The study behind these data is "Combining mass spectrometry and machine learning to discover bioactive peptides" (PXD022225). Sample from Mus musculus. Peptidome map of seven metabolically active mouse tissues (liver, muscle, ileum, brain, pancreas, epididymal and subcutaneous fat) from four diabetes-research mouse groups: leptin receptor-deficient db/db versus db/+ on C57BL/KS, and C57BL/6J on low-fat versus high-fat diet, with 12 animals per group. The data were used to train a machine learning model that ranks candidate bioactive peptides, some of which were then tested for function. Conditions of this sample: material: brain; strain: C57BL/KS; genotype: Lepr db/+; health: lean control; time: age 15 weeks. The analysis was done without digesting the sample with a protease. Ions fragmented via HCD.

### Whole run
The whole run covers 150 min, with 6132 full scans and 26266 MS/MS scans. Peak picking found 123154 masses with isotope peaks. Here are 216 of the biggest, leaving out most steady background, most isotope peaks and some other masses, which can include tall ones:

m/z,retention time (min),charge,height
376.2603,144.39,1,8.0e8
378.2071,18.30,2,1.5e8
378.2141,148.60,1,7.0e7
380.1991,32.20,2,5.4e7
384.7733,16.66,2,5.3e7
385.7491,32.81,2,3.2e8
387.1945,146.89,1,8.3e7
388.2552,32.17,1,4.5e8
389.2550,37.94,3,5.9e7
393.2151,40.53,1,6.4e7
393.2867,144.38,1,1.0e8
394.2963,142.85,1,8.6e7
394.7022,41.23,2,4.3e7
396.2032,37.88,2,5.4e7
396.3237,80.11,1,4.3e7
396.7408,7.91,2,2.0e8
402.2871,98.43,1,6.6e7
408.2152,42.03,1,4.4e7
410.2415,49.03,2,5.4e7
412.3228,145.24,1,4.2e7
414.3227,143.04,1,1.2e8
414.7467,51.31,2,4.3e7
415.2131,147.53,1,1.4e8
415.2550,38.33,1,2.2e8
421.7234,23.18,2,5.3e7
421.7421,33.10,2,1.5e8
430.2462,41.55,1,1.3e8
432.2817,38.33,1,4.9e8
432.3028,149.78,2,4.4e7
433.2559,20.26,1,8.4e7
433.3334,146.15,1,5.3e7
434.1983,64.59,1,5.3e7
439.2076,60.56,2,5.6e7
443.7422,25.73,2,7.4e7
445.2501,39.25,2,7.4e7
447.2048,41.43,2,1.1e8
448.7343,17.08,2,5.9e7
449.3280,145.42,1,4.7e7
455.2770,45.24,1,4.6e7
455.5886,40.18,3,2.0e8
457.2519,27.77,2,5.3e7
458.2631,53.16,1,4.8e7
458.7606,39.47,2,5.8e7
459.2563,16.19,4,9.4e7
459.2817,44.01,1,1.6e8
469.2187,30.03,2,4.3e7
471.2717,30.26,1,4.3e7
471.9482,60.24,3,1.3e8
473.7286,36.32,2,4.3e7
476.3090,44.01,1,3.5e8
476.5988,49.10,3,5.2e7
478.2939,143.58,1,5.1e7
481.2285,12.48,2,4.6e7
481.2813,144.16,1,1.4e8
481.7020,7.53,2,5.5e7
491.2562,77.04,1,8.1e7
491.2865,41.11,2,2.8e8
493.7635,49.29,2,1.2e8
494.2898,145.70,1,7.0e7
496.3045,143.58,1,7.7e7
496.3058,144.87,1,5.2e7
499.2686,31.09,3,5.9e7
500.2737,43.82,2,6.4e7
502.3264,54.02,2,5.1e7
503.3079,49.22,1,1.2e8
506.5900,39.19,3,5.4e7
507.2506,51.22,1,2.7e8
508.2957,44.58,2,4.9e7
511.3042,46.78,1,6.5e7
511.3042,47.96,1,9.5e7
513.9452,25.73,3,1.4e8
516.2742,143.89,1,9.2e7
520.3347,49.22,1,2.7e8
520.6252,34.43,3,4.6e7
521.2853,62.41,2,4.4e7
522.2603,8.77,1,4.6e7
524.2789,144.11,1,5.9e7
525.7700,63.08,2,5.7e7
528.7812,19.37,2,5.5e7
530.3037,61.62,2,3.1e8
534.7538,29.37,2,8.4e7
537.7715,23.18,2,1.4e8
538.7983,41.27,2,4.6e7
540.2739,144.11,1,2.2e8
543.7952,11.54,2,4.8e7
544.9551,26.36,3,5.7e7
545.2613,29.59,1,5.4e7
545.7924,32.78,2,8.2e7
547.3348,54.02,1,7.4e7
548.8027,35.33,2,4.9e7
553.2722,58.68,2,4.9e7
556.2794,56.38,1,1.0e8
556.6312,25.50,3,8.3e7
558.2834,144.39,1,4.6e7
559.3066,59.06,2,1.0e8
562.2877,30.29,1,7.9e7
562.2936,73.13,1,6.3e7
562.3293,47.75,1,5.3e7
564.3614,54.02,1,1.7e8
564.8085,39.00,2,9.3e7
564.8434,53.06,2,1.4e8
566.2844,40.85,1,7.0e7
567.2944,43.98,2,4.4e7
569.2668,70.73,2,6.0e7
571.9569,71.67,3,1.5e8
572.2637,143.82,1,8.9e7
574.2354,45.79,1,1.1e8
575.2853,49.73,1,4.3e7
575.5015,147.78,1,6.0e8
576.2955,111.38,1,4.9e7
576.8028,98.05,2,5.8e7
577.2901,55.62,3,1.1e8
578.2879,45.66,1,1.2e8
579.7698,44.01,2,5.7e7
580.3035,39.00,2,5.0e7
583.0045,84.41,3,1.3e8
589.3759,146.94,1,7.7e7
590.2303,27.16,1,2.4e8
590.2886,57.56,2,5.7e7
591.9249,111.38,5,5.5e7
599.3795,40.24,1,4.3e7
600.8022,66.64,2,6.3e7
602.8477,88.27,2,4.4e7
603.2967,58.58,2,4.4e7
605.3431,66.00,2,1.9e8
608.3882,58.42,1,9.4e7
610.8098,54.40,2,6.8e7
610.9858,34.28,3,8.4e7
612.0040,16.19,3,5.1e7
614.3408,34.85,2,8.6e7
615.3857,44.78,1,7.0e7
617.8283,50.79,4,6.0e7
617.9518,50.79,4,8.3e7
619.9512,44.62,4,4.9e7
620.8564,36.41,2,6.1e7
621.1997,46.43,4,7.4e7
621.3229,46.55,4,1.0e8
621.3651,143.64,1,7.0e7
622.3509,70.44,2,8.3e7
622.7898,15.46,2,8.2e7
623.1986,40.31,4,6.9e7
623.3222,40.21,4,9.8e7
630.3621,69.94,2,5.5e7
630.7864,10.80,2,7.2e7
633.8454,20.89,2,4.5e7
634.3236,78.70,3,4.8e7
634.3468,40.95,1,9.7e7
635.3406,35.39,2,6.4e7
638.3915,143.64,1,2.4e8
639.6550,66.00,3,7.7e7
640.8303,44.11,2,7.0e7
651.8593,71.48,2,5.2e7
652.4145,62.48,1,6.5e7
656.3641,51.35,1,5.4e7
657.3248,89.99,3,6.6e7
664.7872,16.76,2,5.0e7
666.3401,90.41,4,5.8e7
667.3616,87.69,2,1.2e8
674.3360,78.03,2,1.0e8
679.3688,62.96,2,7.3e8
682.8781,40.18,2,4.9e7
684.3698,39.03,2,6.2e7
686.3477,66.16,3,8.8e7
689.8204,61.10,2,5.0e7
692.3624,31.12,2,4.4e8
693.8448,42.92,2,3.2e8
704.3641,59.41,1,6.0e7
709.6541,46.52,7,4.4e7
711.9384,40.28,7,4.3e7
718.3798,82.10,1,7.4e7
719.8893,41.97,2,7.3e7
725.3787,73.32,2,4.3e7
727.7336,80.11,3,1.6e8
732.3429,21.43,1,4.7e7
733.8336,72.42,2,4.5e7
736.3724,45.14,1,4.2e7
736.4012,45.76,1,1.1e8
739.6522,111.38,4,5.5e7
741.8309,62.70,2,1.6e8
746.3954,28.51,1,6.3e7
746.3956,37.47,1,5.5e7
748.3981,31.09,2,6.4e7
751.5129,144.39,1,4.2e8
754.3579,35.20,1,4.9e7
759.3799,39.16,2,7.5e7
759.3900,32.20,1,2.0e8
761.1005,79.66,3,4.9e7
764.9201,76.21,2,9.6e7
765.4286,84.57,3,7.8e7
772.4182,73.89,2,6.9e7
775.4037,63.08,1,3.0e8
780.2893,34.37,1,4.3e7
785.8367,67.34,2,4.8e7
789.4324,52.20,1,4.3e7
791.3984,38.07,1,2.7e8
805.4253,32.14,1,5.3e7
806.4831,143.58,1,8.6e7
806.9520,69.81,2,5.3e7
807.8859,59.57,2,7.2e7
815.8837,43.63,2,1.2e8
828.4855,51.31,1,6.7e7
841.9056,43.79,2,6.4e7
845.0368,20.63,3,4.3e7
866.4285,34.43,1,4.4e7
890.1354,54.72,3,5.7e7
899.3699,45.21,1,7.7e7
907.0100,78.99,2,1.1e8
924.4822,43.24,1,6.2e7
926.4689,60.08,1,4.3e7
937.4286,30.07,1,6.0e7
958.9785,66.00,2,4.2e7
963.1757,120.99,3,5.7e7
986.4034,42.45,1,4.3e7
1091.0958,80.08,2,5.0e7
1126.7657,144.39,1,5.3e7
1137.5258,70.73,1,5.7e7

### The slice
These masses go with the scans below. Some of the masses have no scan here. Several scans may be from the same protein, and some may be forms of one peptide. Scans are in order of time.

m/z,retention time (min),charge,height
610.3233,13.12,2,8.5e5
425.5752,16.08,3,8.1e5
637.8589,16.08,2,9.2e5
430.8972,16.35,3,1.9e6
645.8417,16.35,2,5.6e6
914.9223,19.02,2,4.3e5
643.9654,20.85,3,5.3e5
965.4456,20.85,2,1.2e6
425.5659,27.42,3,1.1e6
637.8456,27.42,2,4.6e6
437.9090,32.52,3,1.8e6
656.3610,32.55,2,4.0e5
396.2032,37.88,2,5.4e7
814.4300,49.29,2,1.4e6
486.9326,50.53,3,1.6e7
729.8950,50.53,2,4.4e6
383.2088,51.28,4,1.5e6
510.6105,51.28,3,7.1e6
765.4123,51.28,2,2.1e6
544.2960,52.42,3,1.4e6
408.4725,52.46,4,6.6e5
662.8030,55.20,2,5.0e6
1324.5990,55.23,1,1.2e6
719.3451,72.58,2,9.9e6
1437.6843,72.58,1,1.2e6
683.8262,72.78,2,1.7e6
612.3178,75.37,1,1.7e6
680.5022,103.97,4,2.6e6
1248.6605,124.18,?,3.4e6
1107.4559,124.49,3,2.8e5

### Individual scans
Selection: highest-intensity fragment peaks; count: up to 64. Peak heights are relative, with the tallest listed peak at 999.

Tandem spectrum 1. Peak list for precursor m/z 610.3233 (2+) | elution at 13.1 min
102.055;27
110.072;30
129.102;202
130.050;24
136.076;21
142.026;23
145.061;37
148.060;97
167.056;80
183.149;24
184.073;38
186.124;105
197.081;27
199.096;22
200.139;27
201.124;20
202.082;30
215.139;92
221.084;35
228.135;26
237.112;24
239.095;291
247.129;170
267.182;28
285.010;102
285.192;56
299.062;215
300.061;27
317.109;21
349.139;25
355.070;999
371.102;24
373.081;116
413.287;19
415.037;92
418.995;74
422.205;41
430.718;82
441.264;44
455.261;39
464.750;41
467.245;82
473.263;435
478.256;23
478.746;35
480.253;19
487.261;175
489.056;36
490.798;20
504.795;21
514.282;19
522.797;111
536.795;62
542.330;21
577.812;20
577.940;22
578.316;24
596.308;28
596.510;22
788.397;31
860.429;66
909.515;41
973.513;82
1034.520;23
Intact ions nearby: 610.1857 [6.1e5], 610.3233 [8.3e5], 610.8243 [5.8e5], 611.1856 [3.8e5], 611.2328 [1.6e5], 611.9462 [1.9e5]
Fragment assignments:
  148.060 y1+
  247.129 y2+
  1034.520 y9+
  186.124 b2+
  285.192 b3+
  413.287 b4+
  542.330 b5+
  860.429 b8+
  430.718 b8++
  973.513 b9+
  487.261 b9++
  536.795 b10++
  130.050 y1-H2O+
  267.182 b3-H2O+
  422.205 b8-NH3++
  909.515 b9-CH4SO+
  478.256 b9-H2O++
  478.746 b9-NH3++
  102.055 immonium E
Top hit: GKVKEGM(+15.99)NIVE (very high)
Protein: Peptidyl-prolyl cis-trans isomerase A (Ppia, P17742)

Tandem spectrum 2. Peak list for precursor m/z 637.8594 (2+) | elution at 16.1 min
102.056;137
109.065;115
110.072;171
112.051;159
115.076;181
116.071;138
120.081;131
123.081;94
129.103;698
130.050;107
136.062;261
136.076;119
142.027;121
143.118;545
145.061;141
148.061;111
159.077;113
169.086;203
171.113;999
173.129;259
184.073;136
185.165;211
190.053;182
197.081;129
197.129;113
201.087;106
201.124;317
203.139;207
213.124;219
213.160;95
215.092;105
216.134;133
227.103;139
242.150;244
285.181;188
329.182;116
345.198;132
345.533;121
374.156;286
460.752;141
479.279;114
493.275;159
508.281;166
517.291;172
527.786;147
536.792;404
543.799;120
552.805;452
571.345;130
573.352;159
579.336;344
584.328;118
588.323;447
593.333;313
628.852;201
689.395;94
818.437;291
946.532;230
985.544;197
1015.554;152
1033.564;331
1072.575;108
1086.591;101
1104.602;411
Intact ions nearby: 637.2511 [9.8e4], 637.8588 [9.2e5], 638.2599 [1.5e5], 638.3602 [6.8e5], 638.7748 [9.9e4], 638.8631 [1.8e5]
Fragment assignments:
  203.139 y2+
  689.395 y7+
  345.198 y7++
  818.437 y8+
  946.532 y9+
  1033.564 y10+
  517.291 y10++
  1104.602 y11+
  552.805 y11++
  588.323 y12++
  171.113 b2+
  242.150 b3+
  329.182 b4+
  985.544 b10+
  493.275 b10++
  1072.575 b11+
  536.792 b11++
  593.333 b12++
  1015.554 y10-H2O+
  508.281 y10-H2O++
  1086.591 y11-H2O+
  543.799 y11-H2O++
  527.786 b11-H2O++
  584.328 b12-H2O++
  143.118 a2+
  628.852 precursor-H2O++
  145.061 int(SG)
  159.077 int(AS)
  173.129 int(SL-CO)
  201.124 int(SL)
  216.134 int(SK)
  102.056 immonium E
Top hit: VAASKERSGVSLA (very high)
Protein: Histone H1.4 (H1-4, P43274) (or a close relative)

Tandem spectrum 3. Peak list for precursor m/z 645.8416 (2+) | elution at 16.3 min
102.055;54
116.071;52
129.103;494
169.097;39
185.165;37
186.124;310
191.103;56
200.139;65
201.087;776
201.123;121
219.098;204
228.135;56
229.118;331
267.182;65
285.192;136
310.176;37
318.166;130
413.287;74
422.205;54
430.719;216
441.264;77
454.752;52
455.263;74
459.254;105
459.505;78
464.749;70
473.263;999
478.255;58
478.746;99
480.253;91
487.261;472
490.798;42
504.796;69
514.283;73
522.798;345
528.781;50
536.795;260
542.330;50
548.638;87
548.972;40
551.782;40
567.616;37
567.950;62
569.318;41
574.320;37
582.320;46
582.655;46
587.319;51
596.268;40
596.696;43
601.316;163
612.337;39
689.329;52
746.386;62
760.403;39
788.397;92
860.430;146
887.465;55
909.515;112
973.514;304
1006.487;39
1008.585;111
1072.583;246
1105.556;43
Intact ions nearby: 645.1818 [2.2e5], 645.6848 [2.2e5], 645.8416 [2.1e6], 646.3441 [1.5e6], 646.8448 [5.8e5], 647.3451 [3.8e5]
Relative to scan 1, this peptide measures about 71.04 Da heavier. The peaks in common include that scan's b3+, b4+, b5+, b8+, b8++, b9+, b9++ and b10++. Moved by the same mass: scan 1's y1+ to 219.098 (y2+ here), y2+ to 318.166 (y3+ here), y9+ to 1105.556 (y10+ here).
Fragment assignments:
  219.098 y2+
  318.166 y3+
  1006.487 y9+
  1105.556 y10+
  186.124 b2+
  285.192 b3+
  413.287 b4+
  542.330 b5+
  746.386 b7+
  860.430 b8+
  430.719 b8++
  973.514 b9+
  487.261 b9++
  1072.583 b10+
  536.795 b10++
  601.316 b11++
  201.087 y2-H2O+
  169.097 b2-NH3+
  267.182 b3-H2O+
  582.320 b6-NH3+
  422.205 b8-NH3++
  909.515 b9-CH4SO+
  478.255 b9-H2O++
  478.746 b9-NH3++
  1008.585 b10-CH4SO+
  200.139 int(NI-CO)
  201.123 int(VE-CO)
  228.135 int(NI)
  229.118 int(VE)
  102.055 immonium E
Top hit: GKVKEGM(+15.99)NIVEA (very high)
Protein: Peptidyl-prolyl cis-trans isomerase A (Ppia, P17742)

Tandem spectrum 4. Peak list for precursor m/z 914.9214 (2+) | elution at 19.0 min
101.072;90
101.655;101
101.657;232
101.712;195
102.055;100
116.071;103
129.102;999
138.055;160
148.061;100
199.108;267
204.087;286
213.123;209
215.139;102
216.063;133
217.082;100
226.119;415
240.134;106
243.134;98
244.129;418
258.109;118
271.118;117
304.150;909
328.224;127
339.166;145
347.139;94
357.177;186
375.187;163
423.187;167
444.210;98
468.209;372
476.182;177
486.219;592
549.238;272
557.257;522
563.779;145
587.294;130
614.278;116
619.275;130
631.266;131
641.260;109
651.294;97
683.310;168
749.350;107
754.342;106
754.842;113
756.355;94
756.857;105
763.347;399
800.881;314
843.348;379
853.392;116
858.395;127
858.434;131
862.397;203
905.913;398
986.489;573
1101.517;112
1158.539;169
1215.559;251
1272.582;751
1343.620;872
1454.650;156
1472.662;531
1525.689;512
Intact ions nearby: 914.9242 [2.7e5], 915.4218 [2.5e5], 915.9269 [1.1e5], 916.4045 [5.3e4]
Fragment assignments:
  304.150 y3+
  375.187 y4+
  858.434 y8+
  986.489 y10+
  1101.517 y11+
  1158.539 y12+
  1215.559 y13+
  1272.582 y14+
  1343.620 y15+
  1472.662 y16+
  800.881 y17++
  858.395 y18++
  357.177 b3+
  486.219 b4+
  557.257 b5+
  614.278 b6+
  843.348 b9+
  1454.650 b15+
  1525.689 b16+
  763.347 b16++
  862.397 b18++
  339.166 b3-H2O+
  468.209 b4-H2O+
  754.342 b16-H2O++
  853.392 b18-H2O++
  905.913 precursor-H2O++
  199.108 int(PT)
  226.119 int(AGP)
  244.129 int(DK)
  258.109 int(EAG)
  444.210 int(DKEA)
  102.055 immonium E
  754.842 b16-H2O++ isotope
Top hit: (+42.01)-ADKEAGGGDAGPRETAPTS (very high)
Protein: Heat shock 70 kDa protein 12A (Hspa12a, Q8K0U4)

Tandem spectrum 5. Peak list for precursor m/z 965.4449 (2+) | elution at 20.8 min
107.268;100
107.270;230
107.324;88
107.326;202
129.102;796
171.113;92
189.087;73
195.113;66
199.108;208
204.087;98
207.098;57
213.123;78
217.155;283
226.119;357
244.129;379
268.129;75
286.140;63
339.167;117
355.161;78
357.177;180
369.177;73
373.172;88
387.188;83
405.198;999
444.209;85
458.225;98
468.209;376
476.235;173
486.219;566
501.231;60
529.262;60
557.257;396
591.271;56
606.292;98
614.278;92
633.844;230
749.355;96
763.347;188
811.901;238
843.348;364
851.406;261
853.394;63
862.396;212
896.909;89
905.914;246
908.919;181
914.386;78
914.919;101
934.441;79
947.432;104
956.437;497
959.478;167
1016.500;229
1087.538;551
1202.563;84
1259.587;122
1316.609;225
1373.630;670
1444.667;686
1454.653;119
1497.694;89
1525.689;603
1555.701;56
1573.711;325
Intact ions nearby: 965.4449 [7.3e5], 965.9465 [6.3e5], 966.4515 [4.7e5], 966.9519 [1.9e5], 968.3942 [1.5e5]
Relative to scan 4, this peptide measures about 101.05 Da heavier. Shared peaks include that scan's b4+, b5+, b6+, b9+, b15+, b16+, b16++ and b18++. Moved by the same mass: scan 4's y3+ to 405.198 (y4+ here), y4+ to 476.235 (y5+ here), y8+ to 959.478 (y9+ here), y10+ to 1087.538 (y11+ here), y11+ to 1202.563 (y12+ here).
Fragment assignments:
  207.098 y2+
  405.198 y4+
  476.235 y5+
  959.478 y9+
  1016.500 y10+
  1087.538 y11+
  1202.563 y12+
  1259.587 y13+
  1316.609 y14+
  1373.630 y15+
  1444.667 y16+
  1573.711 y17+
  851.406 y18++
  908.919 y19++
  357.177 b3+
  486.219 b4+
  557.257 b5+
  614.278 b6+
  843.348 b9+
  914.386 b10+
  1454.653 b15+
  1525.689 b16+
  763.347 b16++
  862.396 b18++
  905.914 b19++
  189.087 y2-H2O+
  387.188 y4-H2O+
  458.225 y5-H2O+
  1555.701 y17-H2O+
  339.167 b3-H2O+
  468.209 b4-H2O+
  853.394 b18-H2O++
  896.909 b19-H2O++
  529.262 a5+
  1497.694 a16+
  956.437 precursor-H2O++
  171.113 int(PT-CO)
  199.108 int(PT)
  226.119 int(AGP)
  244.129 int(DK)
  268.129 int(PTS-H2O)
  286.140 int(PTS)
  355.161 int(DKE-H2O)
  373.172 int(DKE)
  444.209 int(DKEA)
Top hit: (+42.01)-ADKEAGGGDAGPRETAPTST (very high)
Protein: Heat shock 70 kDa protein 12A (Hspa12a, Q8K0U4)

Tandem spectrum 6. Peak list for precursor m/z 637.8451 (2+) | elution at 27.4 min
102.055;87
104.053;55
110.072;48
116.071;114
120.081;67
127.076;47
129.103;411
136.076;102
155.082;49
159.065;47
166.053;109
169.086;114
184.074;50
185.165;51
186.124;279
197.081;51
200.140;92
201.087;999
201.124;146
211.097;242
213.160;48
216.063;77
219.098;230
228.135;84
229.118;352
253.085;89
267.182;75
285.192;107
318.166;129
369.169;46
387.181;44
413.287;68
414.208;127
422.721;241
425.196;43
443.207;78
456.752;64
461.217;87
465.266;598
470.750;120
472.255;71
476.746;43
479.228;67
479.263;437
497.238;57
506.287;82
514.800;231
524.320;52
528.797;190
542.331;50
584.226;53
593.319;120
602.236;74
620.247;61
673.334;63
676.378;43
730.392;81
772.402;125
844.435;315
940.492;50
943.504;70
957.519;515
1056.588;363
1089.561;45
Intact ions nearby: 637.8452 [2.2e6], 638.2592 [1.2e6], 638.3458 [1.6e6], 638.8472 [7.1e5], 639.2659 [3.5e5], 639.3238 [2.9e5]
Compared with scan 3, the neutral mass is about 15.99 Da lighter. Shared peaks include that scan's b2+, b3+, b4+, b5+, y2+ and y3+. Moved by the same mass, divided by the ion's charge: scan 3's b7+ to 730.392, b8+ to 844.435, b8++ to 422.721, b9+ to 957.519, b9++ to 479.263.
Fragment assignments:
  219.098 y2+
  318.166 y3+
  1089.561 y10+
  186.124 b2+
  285.192 b3+
  413.287 b4+
  542.331 b5+
  730.392 b7+
  844.435 b8+
  422.721 b8++
  957.519 b9+
  479.263 b9++
  1056.588 b10+
  528.797 b10++
  593.319 b11++
  201.087 y2-H2O+
  267.182 b3-H2O+
  524.320 b5-H2O+
  414.208 b8-NH3++
  940.492 b9-NH3+
  470.750 b9-NH3++
  185.165 int(IV-CO)
  200.140 int(NI-CO)
  201.124 int(VE-CO)
  213.160 int(IV)
  228.135 int(NI)
  229.118 int(VE)
  102.055 immonium E
  104.053 immonium M
Top hit: GKVKEGMNIVEA (very high)
Protein: Peptidyl-prolyl cis-trans isomerase A (Ppia, P17742)

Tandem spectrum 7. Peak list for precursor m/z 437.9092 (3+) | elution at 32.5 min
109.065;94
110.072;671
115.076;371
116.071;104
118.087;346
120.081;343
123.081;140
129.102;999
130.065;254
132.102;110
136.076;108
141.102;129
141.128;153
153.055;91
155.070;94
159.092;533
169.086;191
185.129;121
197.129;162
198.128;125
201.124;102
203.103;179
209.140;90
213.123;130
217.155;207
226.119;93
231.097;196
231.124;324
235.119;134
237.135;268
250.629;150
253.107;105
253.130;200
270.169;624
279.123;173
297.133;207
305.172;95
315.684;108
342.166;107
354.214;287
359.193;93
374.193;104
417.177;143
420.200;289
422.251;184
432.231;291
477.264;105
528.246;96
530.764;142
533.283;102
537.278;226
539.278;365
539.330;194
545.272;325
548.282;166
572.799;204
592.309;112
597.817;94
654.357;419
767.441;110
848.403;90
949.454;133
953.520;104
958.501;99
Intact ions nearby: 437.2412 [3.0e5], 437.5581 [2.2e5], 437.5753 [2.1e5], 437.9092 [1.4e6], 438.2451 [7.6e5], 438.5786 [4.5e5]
Fragment assignments:
  118.087 y1+
  217.155 y2+
  354.214 y3+
  539.330 y5+
  270.169 y5++
  654.357 y6+
  767.441 y7+
  953.520 y8+
  477.264 y8++
  592.309 y10++
  359.193 b3+
  545.272 b4+
  958.501 b8+
  548.282 b9++
  597.817 b10++
  213.123 b2-NH3+
  342.166 b3-NH3+
  528.246 b4-NH3+
  539.278 b9-H2O++
  432.231 precursor-NH3+++
  203.103 int(TE-CO)
  209.140 int(HV-CO)
  231.097 int(TE)
  237.135 int(HV)
  417.177 int(TEW)
  422.251 int(GKHV)
  110.072 immonium H
  159.092 immonium W
Top hit: KTEWLDGKHVV (very high)
Protein: Peptidyl-prolyl cis-trans isomerase A (Ppia, P17742)

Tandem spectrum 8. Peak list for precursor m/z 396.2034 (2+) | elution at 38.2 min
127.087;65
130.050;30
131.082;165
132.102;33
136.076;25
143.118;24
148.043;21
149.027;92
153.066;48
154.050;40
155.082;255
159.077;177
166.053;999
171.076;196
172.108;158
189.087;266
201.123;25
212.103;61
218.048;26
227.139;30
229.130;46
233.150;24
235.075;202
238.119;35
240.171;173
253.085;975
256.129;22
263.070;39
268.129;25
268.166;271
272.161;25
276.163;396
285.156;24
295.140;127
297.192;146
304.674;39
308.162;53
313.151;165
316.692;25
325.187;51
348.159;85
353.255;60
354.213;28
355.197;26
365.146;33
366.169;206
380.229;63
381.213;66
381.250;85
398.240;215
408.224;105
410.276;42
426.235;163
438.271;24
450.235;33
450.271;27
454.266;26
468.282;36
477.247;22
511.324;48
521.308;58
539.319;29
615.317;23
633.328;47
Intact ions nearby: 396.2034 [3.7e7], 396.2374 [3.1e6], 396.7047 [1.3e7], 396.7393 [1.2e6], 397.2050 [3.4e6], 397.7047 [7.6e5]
Fragment assignments:
  166.053 y1+
  253.085 y2+
  366.169 y3+
  633.328 y6+
  159.077 b2+
  256.129 b3+
  313.151 b4+
  426.235 b5+
  539.319 b6+
  148.043 y1-H2O+
  189.087 y2-CH4SO+
  235.075 y2-H2O+
  348.159 y3-H2O+
  615.317 y6-H2O+
  238.119 b3-H2O+
  295.140 b4-H2O+
  408.224 b5-H2O+
  521.308 b6-H2O+
  131.082 a2+
  285.156 a4+
  398.240 a5+
  511.324 a6+
  127.087 int(GP-CO)
  155.082 int(GP)
  201.123 int(LS)
  212.103 int(GPG)
  268.166 int(PGL)
  325.187 int(GPGL)
  381.250 int(PGLL)
  468.282 int(PGLLS)
Top hit: TGPGLLSM(+15.99) (low); or TGPGILSM(+15.99) (low)
Protein: Peptidyl-prolyl cis-trans isomerase A (Ppia, P17742) (or a close relative)

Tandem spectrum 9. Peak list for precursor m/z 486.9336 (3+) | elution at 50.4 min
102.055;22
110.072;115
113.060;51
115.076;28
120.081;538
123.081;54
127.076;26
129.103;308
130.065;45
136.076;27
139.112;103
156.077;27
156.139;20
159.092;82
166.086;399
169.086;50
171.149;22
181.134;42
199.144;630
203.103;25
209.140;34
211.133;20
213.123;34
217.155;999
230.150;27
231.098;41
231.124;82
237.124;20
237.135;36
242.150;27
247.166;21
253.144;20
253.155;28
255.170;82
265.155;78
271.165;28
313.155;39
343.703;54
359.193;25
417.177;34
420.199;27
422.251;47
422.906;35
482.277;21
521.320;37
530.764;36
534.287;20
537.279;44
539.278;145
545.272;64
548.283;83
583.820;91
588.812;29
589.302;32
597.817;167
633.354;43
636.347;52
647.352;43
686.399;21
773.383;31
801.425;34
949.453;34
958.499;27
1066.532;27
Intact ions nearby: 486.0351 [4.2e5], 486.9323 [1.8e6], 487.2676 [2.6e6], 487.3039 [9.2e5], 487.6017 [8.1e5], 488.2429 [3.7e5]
Against scan 7, the neutral mass is about 147.07 Da heavier. Shared peaks include scan 7's b3+, b4+, b8+, b9++ and b10++. Shifted by that mass, divided by the ion's charge: scan 7's y1+ to 265.155 (y2+ here), y5+ to 686.399 (y6+ here), y5++ to 343.703 (y6++ here), y6+ to 801.425 (y7+ here).
Fragment assignments:
  166.086 y1+
  265.155 y2+
  686.399 y6+
  343.703 y6++
  801.425 y7+
  230.150 b2+
  359.193 b3+
  545.272 b4+
  773.383 b6+
  958.499 b8+
  548.283 b9++
  597.817 b10++
  647.352 b11++
  213.123 b2-NH3+
  539.278 b9-H2O++
  588.812 b10-H2O++
  589.302 b10-NH3++
  417.177 int(TEW)
  422.251 int(GKHV)
  102.055 immonium E
  110.072 immonium H
  120.081 immonium F
  159.092 immonium W
Top hit: KTEWLDGKHVVF (very high)
Protein: Peptidyl-prolyl cis-trans isomerase A (Ppia, P17742)

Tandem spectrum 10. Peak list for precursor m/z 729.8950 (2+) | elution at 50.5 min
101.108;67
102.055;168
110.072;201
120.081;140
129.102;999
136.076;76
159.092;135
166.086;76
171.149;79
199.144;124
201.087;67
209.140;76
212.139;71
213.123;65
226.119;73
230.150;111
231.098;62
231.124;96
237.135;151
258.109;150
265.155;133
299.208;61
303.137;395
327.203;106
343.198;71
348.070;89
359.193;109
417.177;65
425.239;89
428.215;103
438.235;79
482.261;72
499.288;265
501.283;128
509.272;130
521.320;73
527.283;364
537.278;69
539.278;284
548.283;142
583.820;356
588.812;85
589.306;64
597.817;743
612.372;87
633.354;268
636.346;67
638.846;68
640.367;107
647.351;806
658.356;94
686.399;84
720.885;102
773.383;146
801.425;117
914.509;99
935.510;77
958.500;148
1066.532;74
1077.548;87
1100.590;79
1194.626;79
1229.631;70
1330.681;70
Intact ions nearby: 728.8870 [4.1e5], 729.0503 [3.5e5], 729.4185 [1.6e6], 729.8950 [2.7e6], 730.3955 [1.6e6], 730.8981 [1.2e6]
The same neutral mass as scan 9, in a different charge state and at about the same time. Recurring here: that scan's b8+, b9++, b10++, b11++, y1+, y2+, y6+ and y7+.
Fragment assignments:
  166.086 y1+
  265.155 y2+
  501.283 y4+
  686.399 y6+
  801.425 y7+
  914.509 y8+
  1100.590 y9+
  1229.631 y10+
  1330.681 y11+
  230.150 b2+
  359.193 b3+
  658.356 b5+
  773.383 b6+
  958.500 b8+
  548.283 b9++
  1194.626 b10+
  597.817 b10++
  647.351 b11++
  212.139 b2-H2O+
  213.123 b2-NH3+
  1077.548 b9-H2O+
  539.278 b9-H2O++
  588.812 b10-H2O++
  589.306 b10-NH3++
  101.108 a1+
  720.885 precursor-H2O++
  171.149 int(VV-CO)
  199.144 int(VV)
  209.140 int(HV-CO)
  231.098 int(TE)
  237.135 int(HV)
  417.177 int(TEW)
  102.055 immonium E
  110.072 immonium H
  120.081 immonium F
  159.092 immonium W
Top hit: KTEWLDGKHVVF (very high)
Protein: Peptidyl-prolyl cis-trans isomerase A (Ppia, P17742)

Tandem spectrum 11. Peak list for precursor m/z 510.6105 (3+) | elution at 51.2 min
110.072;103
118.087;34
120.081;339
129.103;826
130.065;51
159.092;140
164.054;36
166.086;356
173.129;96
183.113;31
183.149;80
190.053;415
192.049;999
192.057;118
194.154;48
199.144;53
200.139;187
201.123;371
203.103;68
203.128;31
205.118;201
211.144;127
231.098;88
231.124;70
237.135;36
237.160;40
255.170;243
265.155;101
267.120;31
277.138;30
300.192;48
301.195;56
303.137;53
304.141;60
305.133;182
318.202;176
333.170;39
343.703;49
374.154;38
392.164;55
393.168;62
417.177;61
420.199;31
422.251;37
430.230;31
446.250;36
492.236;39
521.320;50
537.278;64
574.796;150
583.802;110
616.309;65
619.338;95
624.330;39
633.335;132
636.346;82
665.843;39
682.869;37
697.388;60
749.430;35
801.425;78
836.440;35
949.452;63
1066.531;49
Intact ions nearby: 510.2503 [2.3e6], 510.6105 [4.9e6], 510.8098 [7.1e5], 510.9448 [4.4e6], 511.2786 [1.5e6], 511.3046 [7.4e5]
Relative to scan 9, this peptide measures about 71.03 Da heavier. The peaks in common include scan 9's y1+, y2+, y6++ and y7+. Shifted by that mass, divided by the ion's charge: scan 9's b3+ to 430.230 (b4+ here), b4+ to 616.309 (b5+ here), b9++ to 583.802 (b10++ here), b10++ to 633.335 (b11++ here), b11++ to 682.869 (b12++ here).
Fragment assignments:
  166.086 y1+
  265.155 y2+
  343.703 y6++
  801.425 y7+
  665.843 y11++
  200.139 b2+
  430.230 b4+
  616.309 b5+
  583.802 b10++
  633.335 b11++
  682.869 b12++
  183.113 b2-NH3+
  574.796 b10-H2O++
  624.330 b11-H2O++
  417.177 int(TEW)
  422.251 int(GKHV)
  110.072 immonium H
  120.081 immonium F
  159.092 immonium W
Top hit: AKTEWLDGKHVVF (very high)
Protein: Peptidyl-prolyl cis-trans isomerase A (Ppia, P17742)

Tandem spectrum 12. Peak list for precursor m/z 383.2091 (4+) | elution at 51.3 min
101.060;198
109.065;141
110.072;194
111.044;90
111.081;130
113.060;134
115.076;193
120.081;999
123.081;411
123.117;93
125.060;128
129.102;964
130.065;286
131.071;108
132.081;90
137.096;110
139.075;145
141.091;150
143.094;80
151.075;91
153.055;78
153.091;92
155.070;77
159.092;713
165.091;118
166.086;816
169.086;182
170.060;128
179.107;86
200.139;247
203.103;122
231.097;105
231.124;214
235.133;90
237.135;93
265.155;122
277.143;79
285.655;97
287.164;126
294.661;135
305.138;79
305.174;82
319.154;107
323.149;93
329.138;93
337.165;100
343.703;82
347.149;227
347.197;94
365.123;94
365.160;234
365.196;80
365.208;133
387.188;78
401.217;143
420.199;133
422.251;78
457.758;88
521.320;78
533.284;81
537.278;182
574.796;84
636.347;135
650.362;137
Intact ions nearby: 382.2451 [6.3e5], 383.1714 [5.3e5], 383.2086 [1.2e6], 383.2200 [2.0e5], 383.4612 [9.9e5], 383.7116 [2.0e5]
The same neutral mass as scan 11, at another charge and at about the same time. Shared peaks include that scan's b2+, y1+, y2+ and y6++.
Fragment assignments:
  166.086 y1+
  265.155 y2+
  343.703 y6++
  401.217 y7++
  457.758 y8++
  200.139 b2+
  365.196 b6++
  574.796 b10-H2O++
  422.251 int(GKHV)
  110.072 immonium H
  120.081 immonium F
  159.092 immonium W
Top hit: AKTEWLDGKHVVF (very high)
Protein: Peptidyl-prolyl cis-trans isomerase A (Ppia, P17742)

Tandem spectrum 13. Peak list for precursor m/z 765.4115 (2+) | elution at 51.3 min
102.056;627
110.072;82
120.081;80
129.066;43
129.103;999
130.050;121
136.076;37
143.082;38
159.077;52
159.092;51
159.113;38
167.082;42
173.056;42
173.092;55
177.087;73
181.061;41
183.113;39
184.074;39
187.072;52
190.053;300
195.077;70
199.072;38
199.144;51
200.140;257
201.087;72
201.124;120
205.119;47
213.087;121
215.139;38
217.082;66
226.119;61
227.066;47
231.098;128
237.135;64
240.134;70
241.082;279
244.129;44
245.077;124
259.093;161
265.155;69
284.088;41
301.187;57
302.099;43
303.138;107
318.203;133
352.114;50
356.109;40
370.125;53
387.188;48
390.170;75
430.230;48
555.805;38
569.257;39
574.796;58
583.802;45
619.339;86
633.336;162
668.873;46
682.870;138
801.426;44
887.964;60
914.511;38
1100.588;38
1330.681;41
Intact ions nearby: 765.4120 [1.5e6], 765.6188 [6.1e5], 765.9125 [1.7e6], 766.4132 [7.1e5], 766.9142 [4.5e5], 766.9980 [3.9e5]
The same neutral mass as scan 11, at another charge and at about the same time. Recurring here: scan 11's b2+, b4+, b10++, b11++, b12++, y2+ and y7+.
Fragment assignments:
  265.155 y2+
  801.426 y7+
  914.511 y8+
  1100.588 y9+
  1330.681 y11+
  200.140 b2+
  301.187 b3+
  430.230 b4+
  583.802 b10++
  633.336 b11++
  682.870 b12++
  183.113 b2-NH3+
  574.796 b10-H2O++
  102.056 immonium E
  110.072 immonium H
  120.081 immonium F
  159.092 immonium W
Top hit: AKTEWLDGKHVVF (very high)
Protein: Peptidyl-prolyl cis-trans isomerase A (Ppia, P17742)

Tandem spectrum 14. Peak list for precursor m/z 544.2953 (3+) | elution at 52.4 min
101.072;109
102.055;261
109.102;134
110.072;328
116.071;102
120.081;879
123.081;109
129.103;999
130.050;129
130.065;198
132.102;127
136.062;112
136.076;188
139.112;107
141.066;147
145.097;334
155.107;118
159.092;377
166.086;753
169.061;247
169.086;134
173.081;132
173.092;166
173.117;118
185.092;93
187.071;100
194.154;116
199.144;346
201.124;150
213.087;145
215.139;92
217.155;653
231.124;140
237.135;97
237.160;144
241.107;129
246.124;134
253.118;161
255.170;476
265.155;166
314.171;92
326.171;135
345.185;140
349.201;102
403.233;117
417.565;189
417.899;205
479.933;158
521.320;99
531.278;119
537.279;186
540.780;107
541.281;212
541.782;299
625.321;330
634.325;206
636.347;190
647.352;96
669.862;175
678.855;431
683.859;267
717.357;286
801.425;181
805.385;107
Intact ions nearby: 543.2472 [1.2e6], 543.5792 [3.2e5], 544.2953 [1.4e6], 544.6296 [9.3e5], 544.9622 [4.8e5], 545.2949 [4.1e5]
Compared with scan 11, the neutral mass is about 101.05 Da heavier. Shared peaks include scan 11's y1+, y2+ and y7+. Moved by the same mass, divided by the ion's charge: that scan's b4+ to 531.278 (b5+ here), b5+ to 717.357 (b6+ here), b10++ to 634.325 (b11++ here), b11++ to 683.859 (b12++ here).
Fragment assignments:
  166.086 y1+
  265.155 y2+
  801.425 y7+
  173.092 b2+
  531.278 b5+
  717.357 b6+
  634.325 b11++
  683.859 b12++
  625.321 b11-H2O++
  145.097 a2+
  102.055 immonium E
  110.072 immonium H
  120.081 immonium F
  159.092 immonium W
Top hit: TAKTEWLDGKHVVF (very high)
Protein: Peptidyl-prolyl cis-trans isomerase A (Ppia, P17742)

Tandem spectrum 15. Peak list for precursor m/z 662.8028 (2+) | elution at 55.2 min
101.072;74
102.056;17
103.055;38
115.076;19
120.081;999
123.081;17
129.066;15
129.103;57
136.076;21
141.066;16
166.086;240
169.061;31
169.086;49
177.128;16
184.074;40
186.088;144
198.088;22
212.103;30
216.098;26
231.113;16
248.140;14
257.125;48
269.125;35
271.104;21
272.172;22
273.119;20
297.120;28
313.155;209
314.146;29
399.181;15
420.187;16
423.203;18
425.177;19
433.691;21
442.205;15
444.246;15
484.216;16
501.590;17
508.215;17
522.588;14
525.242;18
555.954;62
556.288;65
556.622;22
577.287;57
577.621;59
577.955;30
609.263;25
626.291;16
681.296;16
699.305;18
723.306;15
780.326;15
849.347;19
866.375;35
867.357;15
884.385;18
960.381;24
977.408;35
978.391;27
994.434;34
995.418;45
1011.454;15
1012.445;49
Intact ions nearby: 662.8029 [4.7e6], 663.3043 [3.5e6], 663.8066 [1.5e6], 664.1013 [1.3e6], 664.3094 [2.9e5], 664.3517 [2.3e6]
Fragment assignments:
  166.086 y1+
  313.155 y2+
  699.305 y6+
  1011.454 y9+
  186.088 b2+
  257.125 b3+
  314.146 b4+
  525.242 b6+
  626.291 b7+
  884.385 b10+
  1012.445 b11+
  423.203 y3-H2O+
  681.296 y6-H2O+
  169.061 b2-NH3+
  297.120 b4-NH3+
  508.215 b6-NH3+
  609.263 b7-NH3+
  723.306 b8-NH3+
  780.326 b9-NH3+
  866.375 b10-H2O+
  867.357 b10-NH3+
  994.434 b11-H2O+
  995.418 b11-NH3+
  129.066 int(AG)
  198.088 int(NT-H2O)
  212.103 int(PN)
  216.098 int(NT)
  269.125 int(GPN)
  273.119 int(TNG)
  420.187 int(GSQF)
  484.216 int(PNTNG)
  101.072 immonium Q
  120.081 immonium F
Top hit: ANAGPNTNGSQFF (very high)
Protein: Peptidyl-prolyl cis-trans isomerase A (Ppia, P17742) (or a close relative)

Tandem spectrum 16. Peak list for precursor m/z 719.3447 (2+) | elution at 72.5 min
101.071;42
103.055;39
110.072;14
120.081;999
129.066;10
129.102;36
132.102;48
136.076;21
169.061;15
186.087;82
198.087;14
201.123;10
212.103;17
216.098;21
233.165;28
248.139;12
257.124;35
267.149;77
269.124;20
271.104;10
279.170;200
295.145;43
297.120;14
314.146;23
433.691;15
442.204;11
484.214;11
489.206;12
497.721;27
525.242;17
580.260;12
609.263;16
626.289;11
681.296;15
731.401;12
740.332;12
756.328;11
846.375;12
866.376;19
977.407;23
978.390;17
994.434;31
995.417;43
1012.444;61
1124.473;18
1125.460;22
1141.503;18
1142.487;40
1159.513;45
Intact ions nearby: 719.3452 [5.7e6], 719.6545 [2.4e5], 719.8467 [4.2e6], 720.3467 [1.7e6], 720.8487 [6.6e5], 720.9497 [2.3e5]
Relative to scan 15, the neutral mass is about 113.08 Da heavier. Shared peaks include that scan's b2+, b3+, b4+, b6+, b7+ and b11+. Shifted by that mass: that scan's y1+ to 279.170 (y2+ here).
Fragment assignments:
  132.102 y1+
  279.170 y2+
  186.087 b2+
  257.124 b3+
  314.146 b4+
  525.242 b6+
  626.289 b7+
  740.332 b8+
  1012.444 b11+
  1159.513 b12+
  169.061 b2-NH3+
  297.120 b4-NH3+
  609.263 b7-NH3+
  866.376 b10-H2O+
  994.434 b11-H2O+
  995.417 b11-NH3+
  1141.503 b12-H2O+
  1142.487 b12-NH3+
  129.066 int(AG)
  198.087 int(NT-H2O)
  212.103 int(PN)
  216.098 int(NT)
  267.149 int(FF-CO)
  269.124 int(GPN)
  295.145 int(FF)
  484.214 int(PNTNG)
  101.071 immonium Q
  120.081 immonium F
Top hit: ANAGPNTNGSQFFI (very high)
Protein: Peptidyl-prolyl cis-trans isomerase A (Ppia, P17742) (or a close relative)

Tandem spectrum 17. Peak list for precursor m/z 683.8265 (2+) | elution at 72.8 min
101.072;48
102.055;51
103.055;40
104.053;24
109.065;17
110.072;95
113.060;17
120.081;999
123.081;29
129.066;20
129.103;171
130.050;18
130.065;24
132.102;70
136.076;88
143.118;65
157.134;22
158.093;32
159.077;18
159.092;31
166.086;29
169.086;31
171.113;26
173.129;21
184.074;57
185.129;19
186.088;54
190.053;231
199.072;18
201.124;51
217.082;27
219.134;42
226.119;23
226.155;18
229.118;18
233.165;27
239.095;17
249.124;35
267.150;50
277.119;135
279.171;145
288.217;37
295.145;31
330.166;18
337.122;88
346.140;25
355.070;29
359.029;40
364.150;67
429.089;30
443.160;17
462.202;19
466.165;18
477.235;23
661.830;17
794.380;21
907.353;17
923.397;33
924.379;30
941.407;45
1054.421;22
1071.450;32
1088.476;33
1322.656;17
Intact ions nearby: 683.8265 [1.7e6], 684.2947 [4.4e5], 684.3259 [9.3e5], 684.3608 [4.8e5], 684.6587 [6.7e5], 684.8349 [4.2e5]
Against scan 16, this peptide measures about 71.04 Da lighter. Recurring here: that scan's y1+ and y2+. Shifted by that mass: scan 16's b3+ to 186.088 (b2+ here), b11+ to 941.407 (b10+ here), b12+ to 1088.476 (b11+ here).
Fragment assignments:
  132.102 y1+
  279.171 y2+
  186.088 b2+
  941.407 b10+
  1088.476 b11+
  794.380 y7-H2O+
  923.397 b10-H2O+
  924.379 b10-NH3+
  1071.450 b11-NH3+
  158.093 a2+
  129.066 int(AG)
  226.119 int(AGP)
  267.150 int(FF-CO)
  295.145 int(FF)
  101.072 immonium Q
  120.081 immonium F
Top hit: NAGPNTNGSQFFI (high)
Protein: Peptidyl-prolyl cis-trans isomerase A (Ppia, P17742) (or a close relative)

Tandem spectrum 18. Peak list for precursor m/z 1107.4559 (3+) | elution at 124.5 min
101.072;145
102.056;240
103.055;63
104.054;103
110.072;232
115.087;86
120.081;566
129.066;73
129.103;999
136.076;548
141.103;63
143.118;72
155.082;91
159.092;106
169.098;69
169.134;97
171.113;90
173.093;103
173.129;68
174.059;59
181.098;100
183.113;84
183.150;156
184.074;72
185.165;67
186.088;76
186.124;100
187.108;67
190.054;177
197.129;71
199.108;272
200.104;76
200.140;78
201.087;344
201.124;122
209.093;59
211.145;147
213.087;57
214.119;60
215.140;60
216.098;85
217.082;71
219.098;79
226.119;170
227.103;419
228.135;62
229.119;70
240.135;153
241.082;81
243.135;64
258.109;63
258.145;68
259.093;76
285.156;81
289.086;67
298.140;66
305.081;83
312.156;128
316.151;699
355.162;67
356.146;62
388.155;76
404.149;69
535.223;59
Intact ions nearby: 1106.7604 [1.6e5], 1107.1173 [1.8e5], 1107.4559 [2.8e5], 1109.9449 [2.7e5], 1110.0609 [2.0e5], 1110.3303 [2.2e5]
Fragment assignments: none made
Top hit: unknown

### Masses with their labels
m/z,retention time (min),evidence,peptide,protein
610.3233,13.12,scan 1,GKVKEGM(+15.99)NIVE,Ppia
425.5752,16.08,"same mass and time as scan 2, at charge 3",VAASKERSGVSLA,H1-4 (or a close relative)
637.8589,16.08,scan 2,VAASKERSGVSLA,H1-4 (or a close relative)
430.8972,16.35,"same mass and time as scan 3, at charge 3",GKVKEGM(+15.99)NIVEA,Ppia
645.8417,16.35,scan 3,GKVKEGM(+15.99)NIVEA,Ppia
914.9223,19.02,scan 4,(+42.01)-ADKEAGGGDAGPRETAPTS,Hspa12a
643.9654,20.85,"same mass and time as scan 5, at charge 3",(+42.01)-ADKEAGGGDAGPRETAPTST,Hspa12a
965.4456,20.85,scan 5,(+42.01)-ADKEAGGGDAGPRETAPTST,Hspa12a
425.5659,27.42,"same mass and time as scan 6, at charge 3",GKVKEGMNIVEA,Ppia
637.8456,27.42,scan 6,GKVKEGMNIVEA,Ppia
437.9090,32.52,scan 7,KTEWLDGKHVV,Ppia
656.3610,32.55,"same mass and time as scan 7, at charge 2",KTEWLDGKHVV,Ppia
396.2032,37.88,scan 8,TGPGLLSM(+15.99) (I or L uncertain),Ppia (or a close relative)
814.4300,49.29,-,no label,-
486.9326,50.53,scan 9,KTEWLDGKHVVF,Ppia
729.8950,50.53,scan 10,KTEWLDGKHVVF,Ppia
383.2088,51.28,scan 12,AKTEWLDGKHVVF,Ppia
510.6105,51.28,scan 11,AKTEWLDGKHVVF,Ppia
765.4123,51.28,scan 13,AKTEWLDGKHVVF,Ppia
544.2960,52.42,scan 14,TAKTEWLDGKHVVF,Ppia
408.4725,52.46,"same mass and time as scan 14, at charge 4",TAKTEWLDGKHVVF,Ppia
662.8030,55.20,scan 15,ANAGPNTNGSQFF,Ppia (or a close relative)
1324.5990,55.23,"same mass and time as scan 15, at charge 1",ANAGPNTNGSQFF,Ppia (or a close relative)
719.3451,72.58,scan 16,ANAGPNTNGSQFFI,Ppia (or a close relative)
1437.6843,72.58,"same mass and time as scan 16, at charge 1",ANAGPNTNGSQFFI,Ppia (or a close relative)
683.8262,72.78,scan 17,NAGPNTNGSQFFI,Ppia (or a close relative)
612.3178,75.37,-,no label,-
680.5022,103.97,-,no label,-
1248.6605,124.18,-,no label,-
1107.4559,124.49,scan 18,no label,-

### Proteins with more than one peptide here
- Scans 1, 3, 6, 7, 8, 9, 10, 11, 12, 13, 14, 15, 16 and 17: 10 peptides of Peptidyl-prolyl cis-trans isomerase A (Ppia, P17742). These scans cover residues 93-114 and 116-141 of its 164 residues. 4 of the peptides could also come from a close relative.
- Scans 4 and 5: 2 peptides of Heat shock 70 kDa protein 12A (Hspa12a, Q8K0U4). These scans cover residues 2-21 of its 675 residues.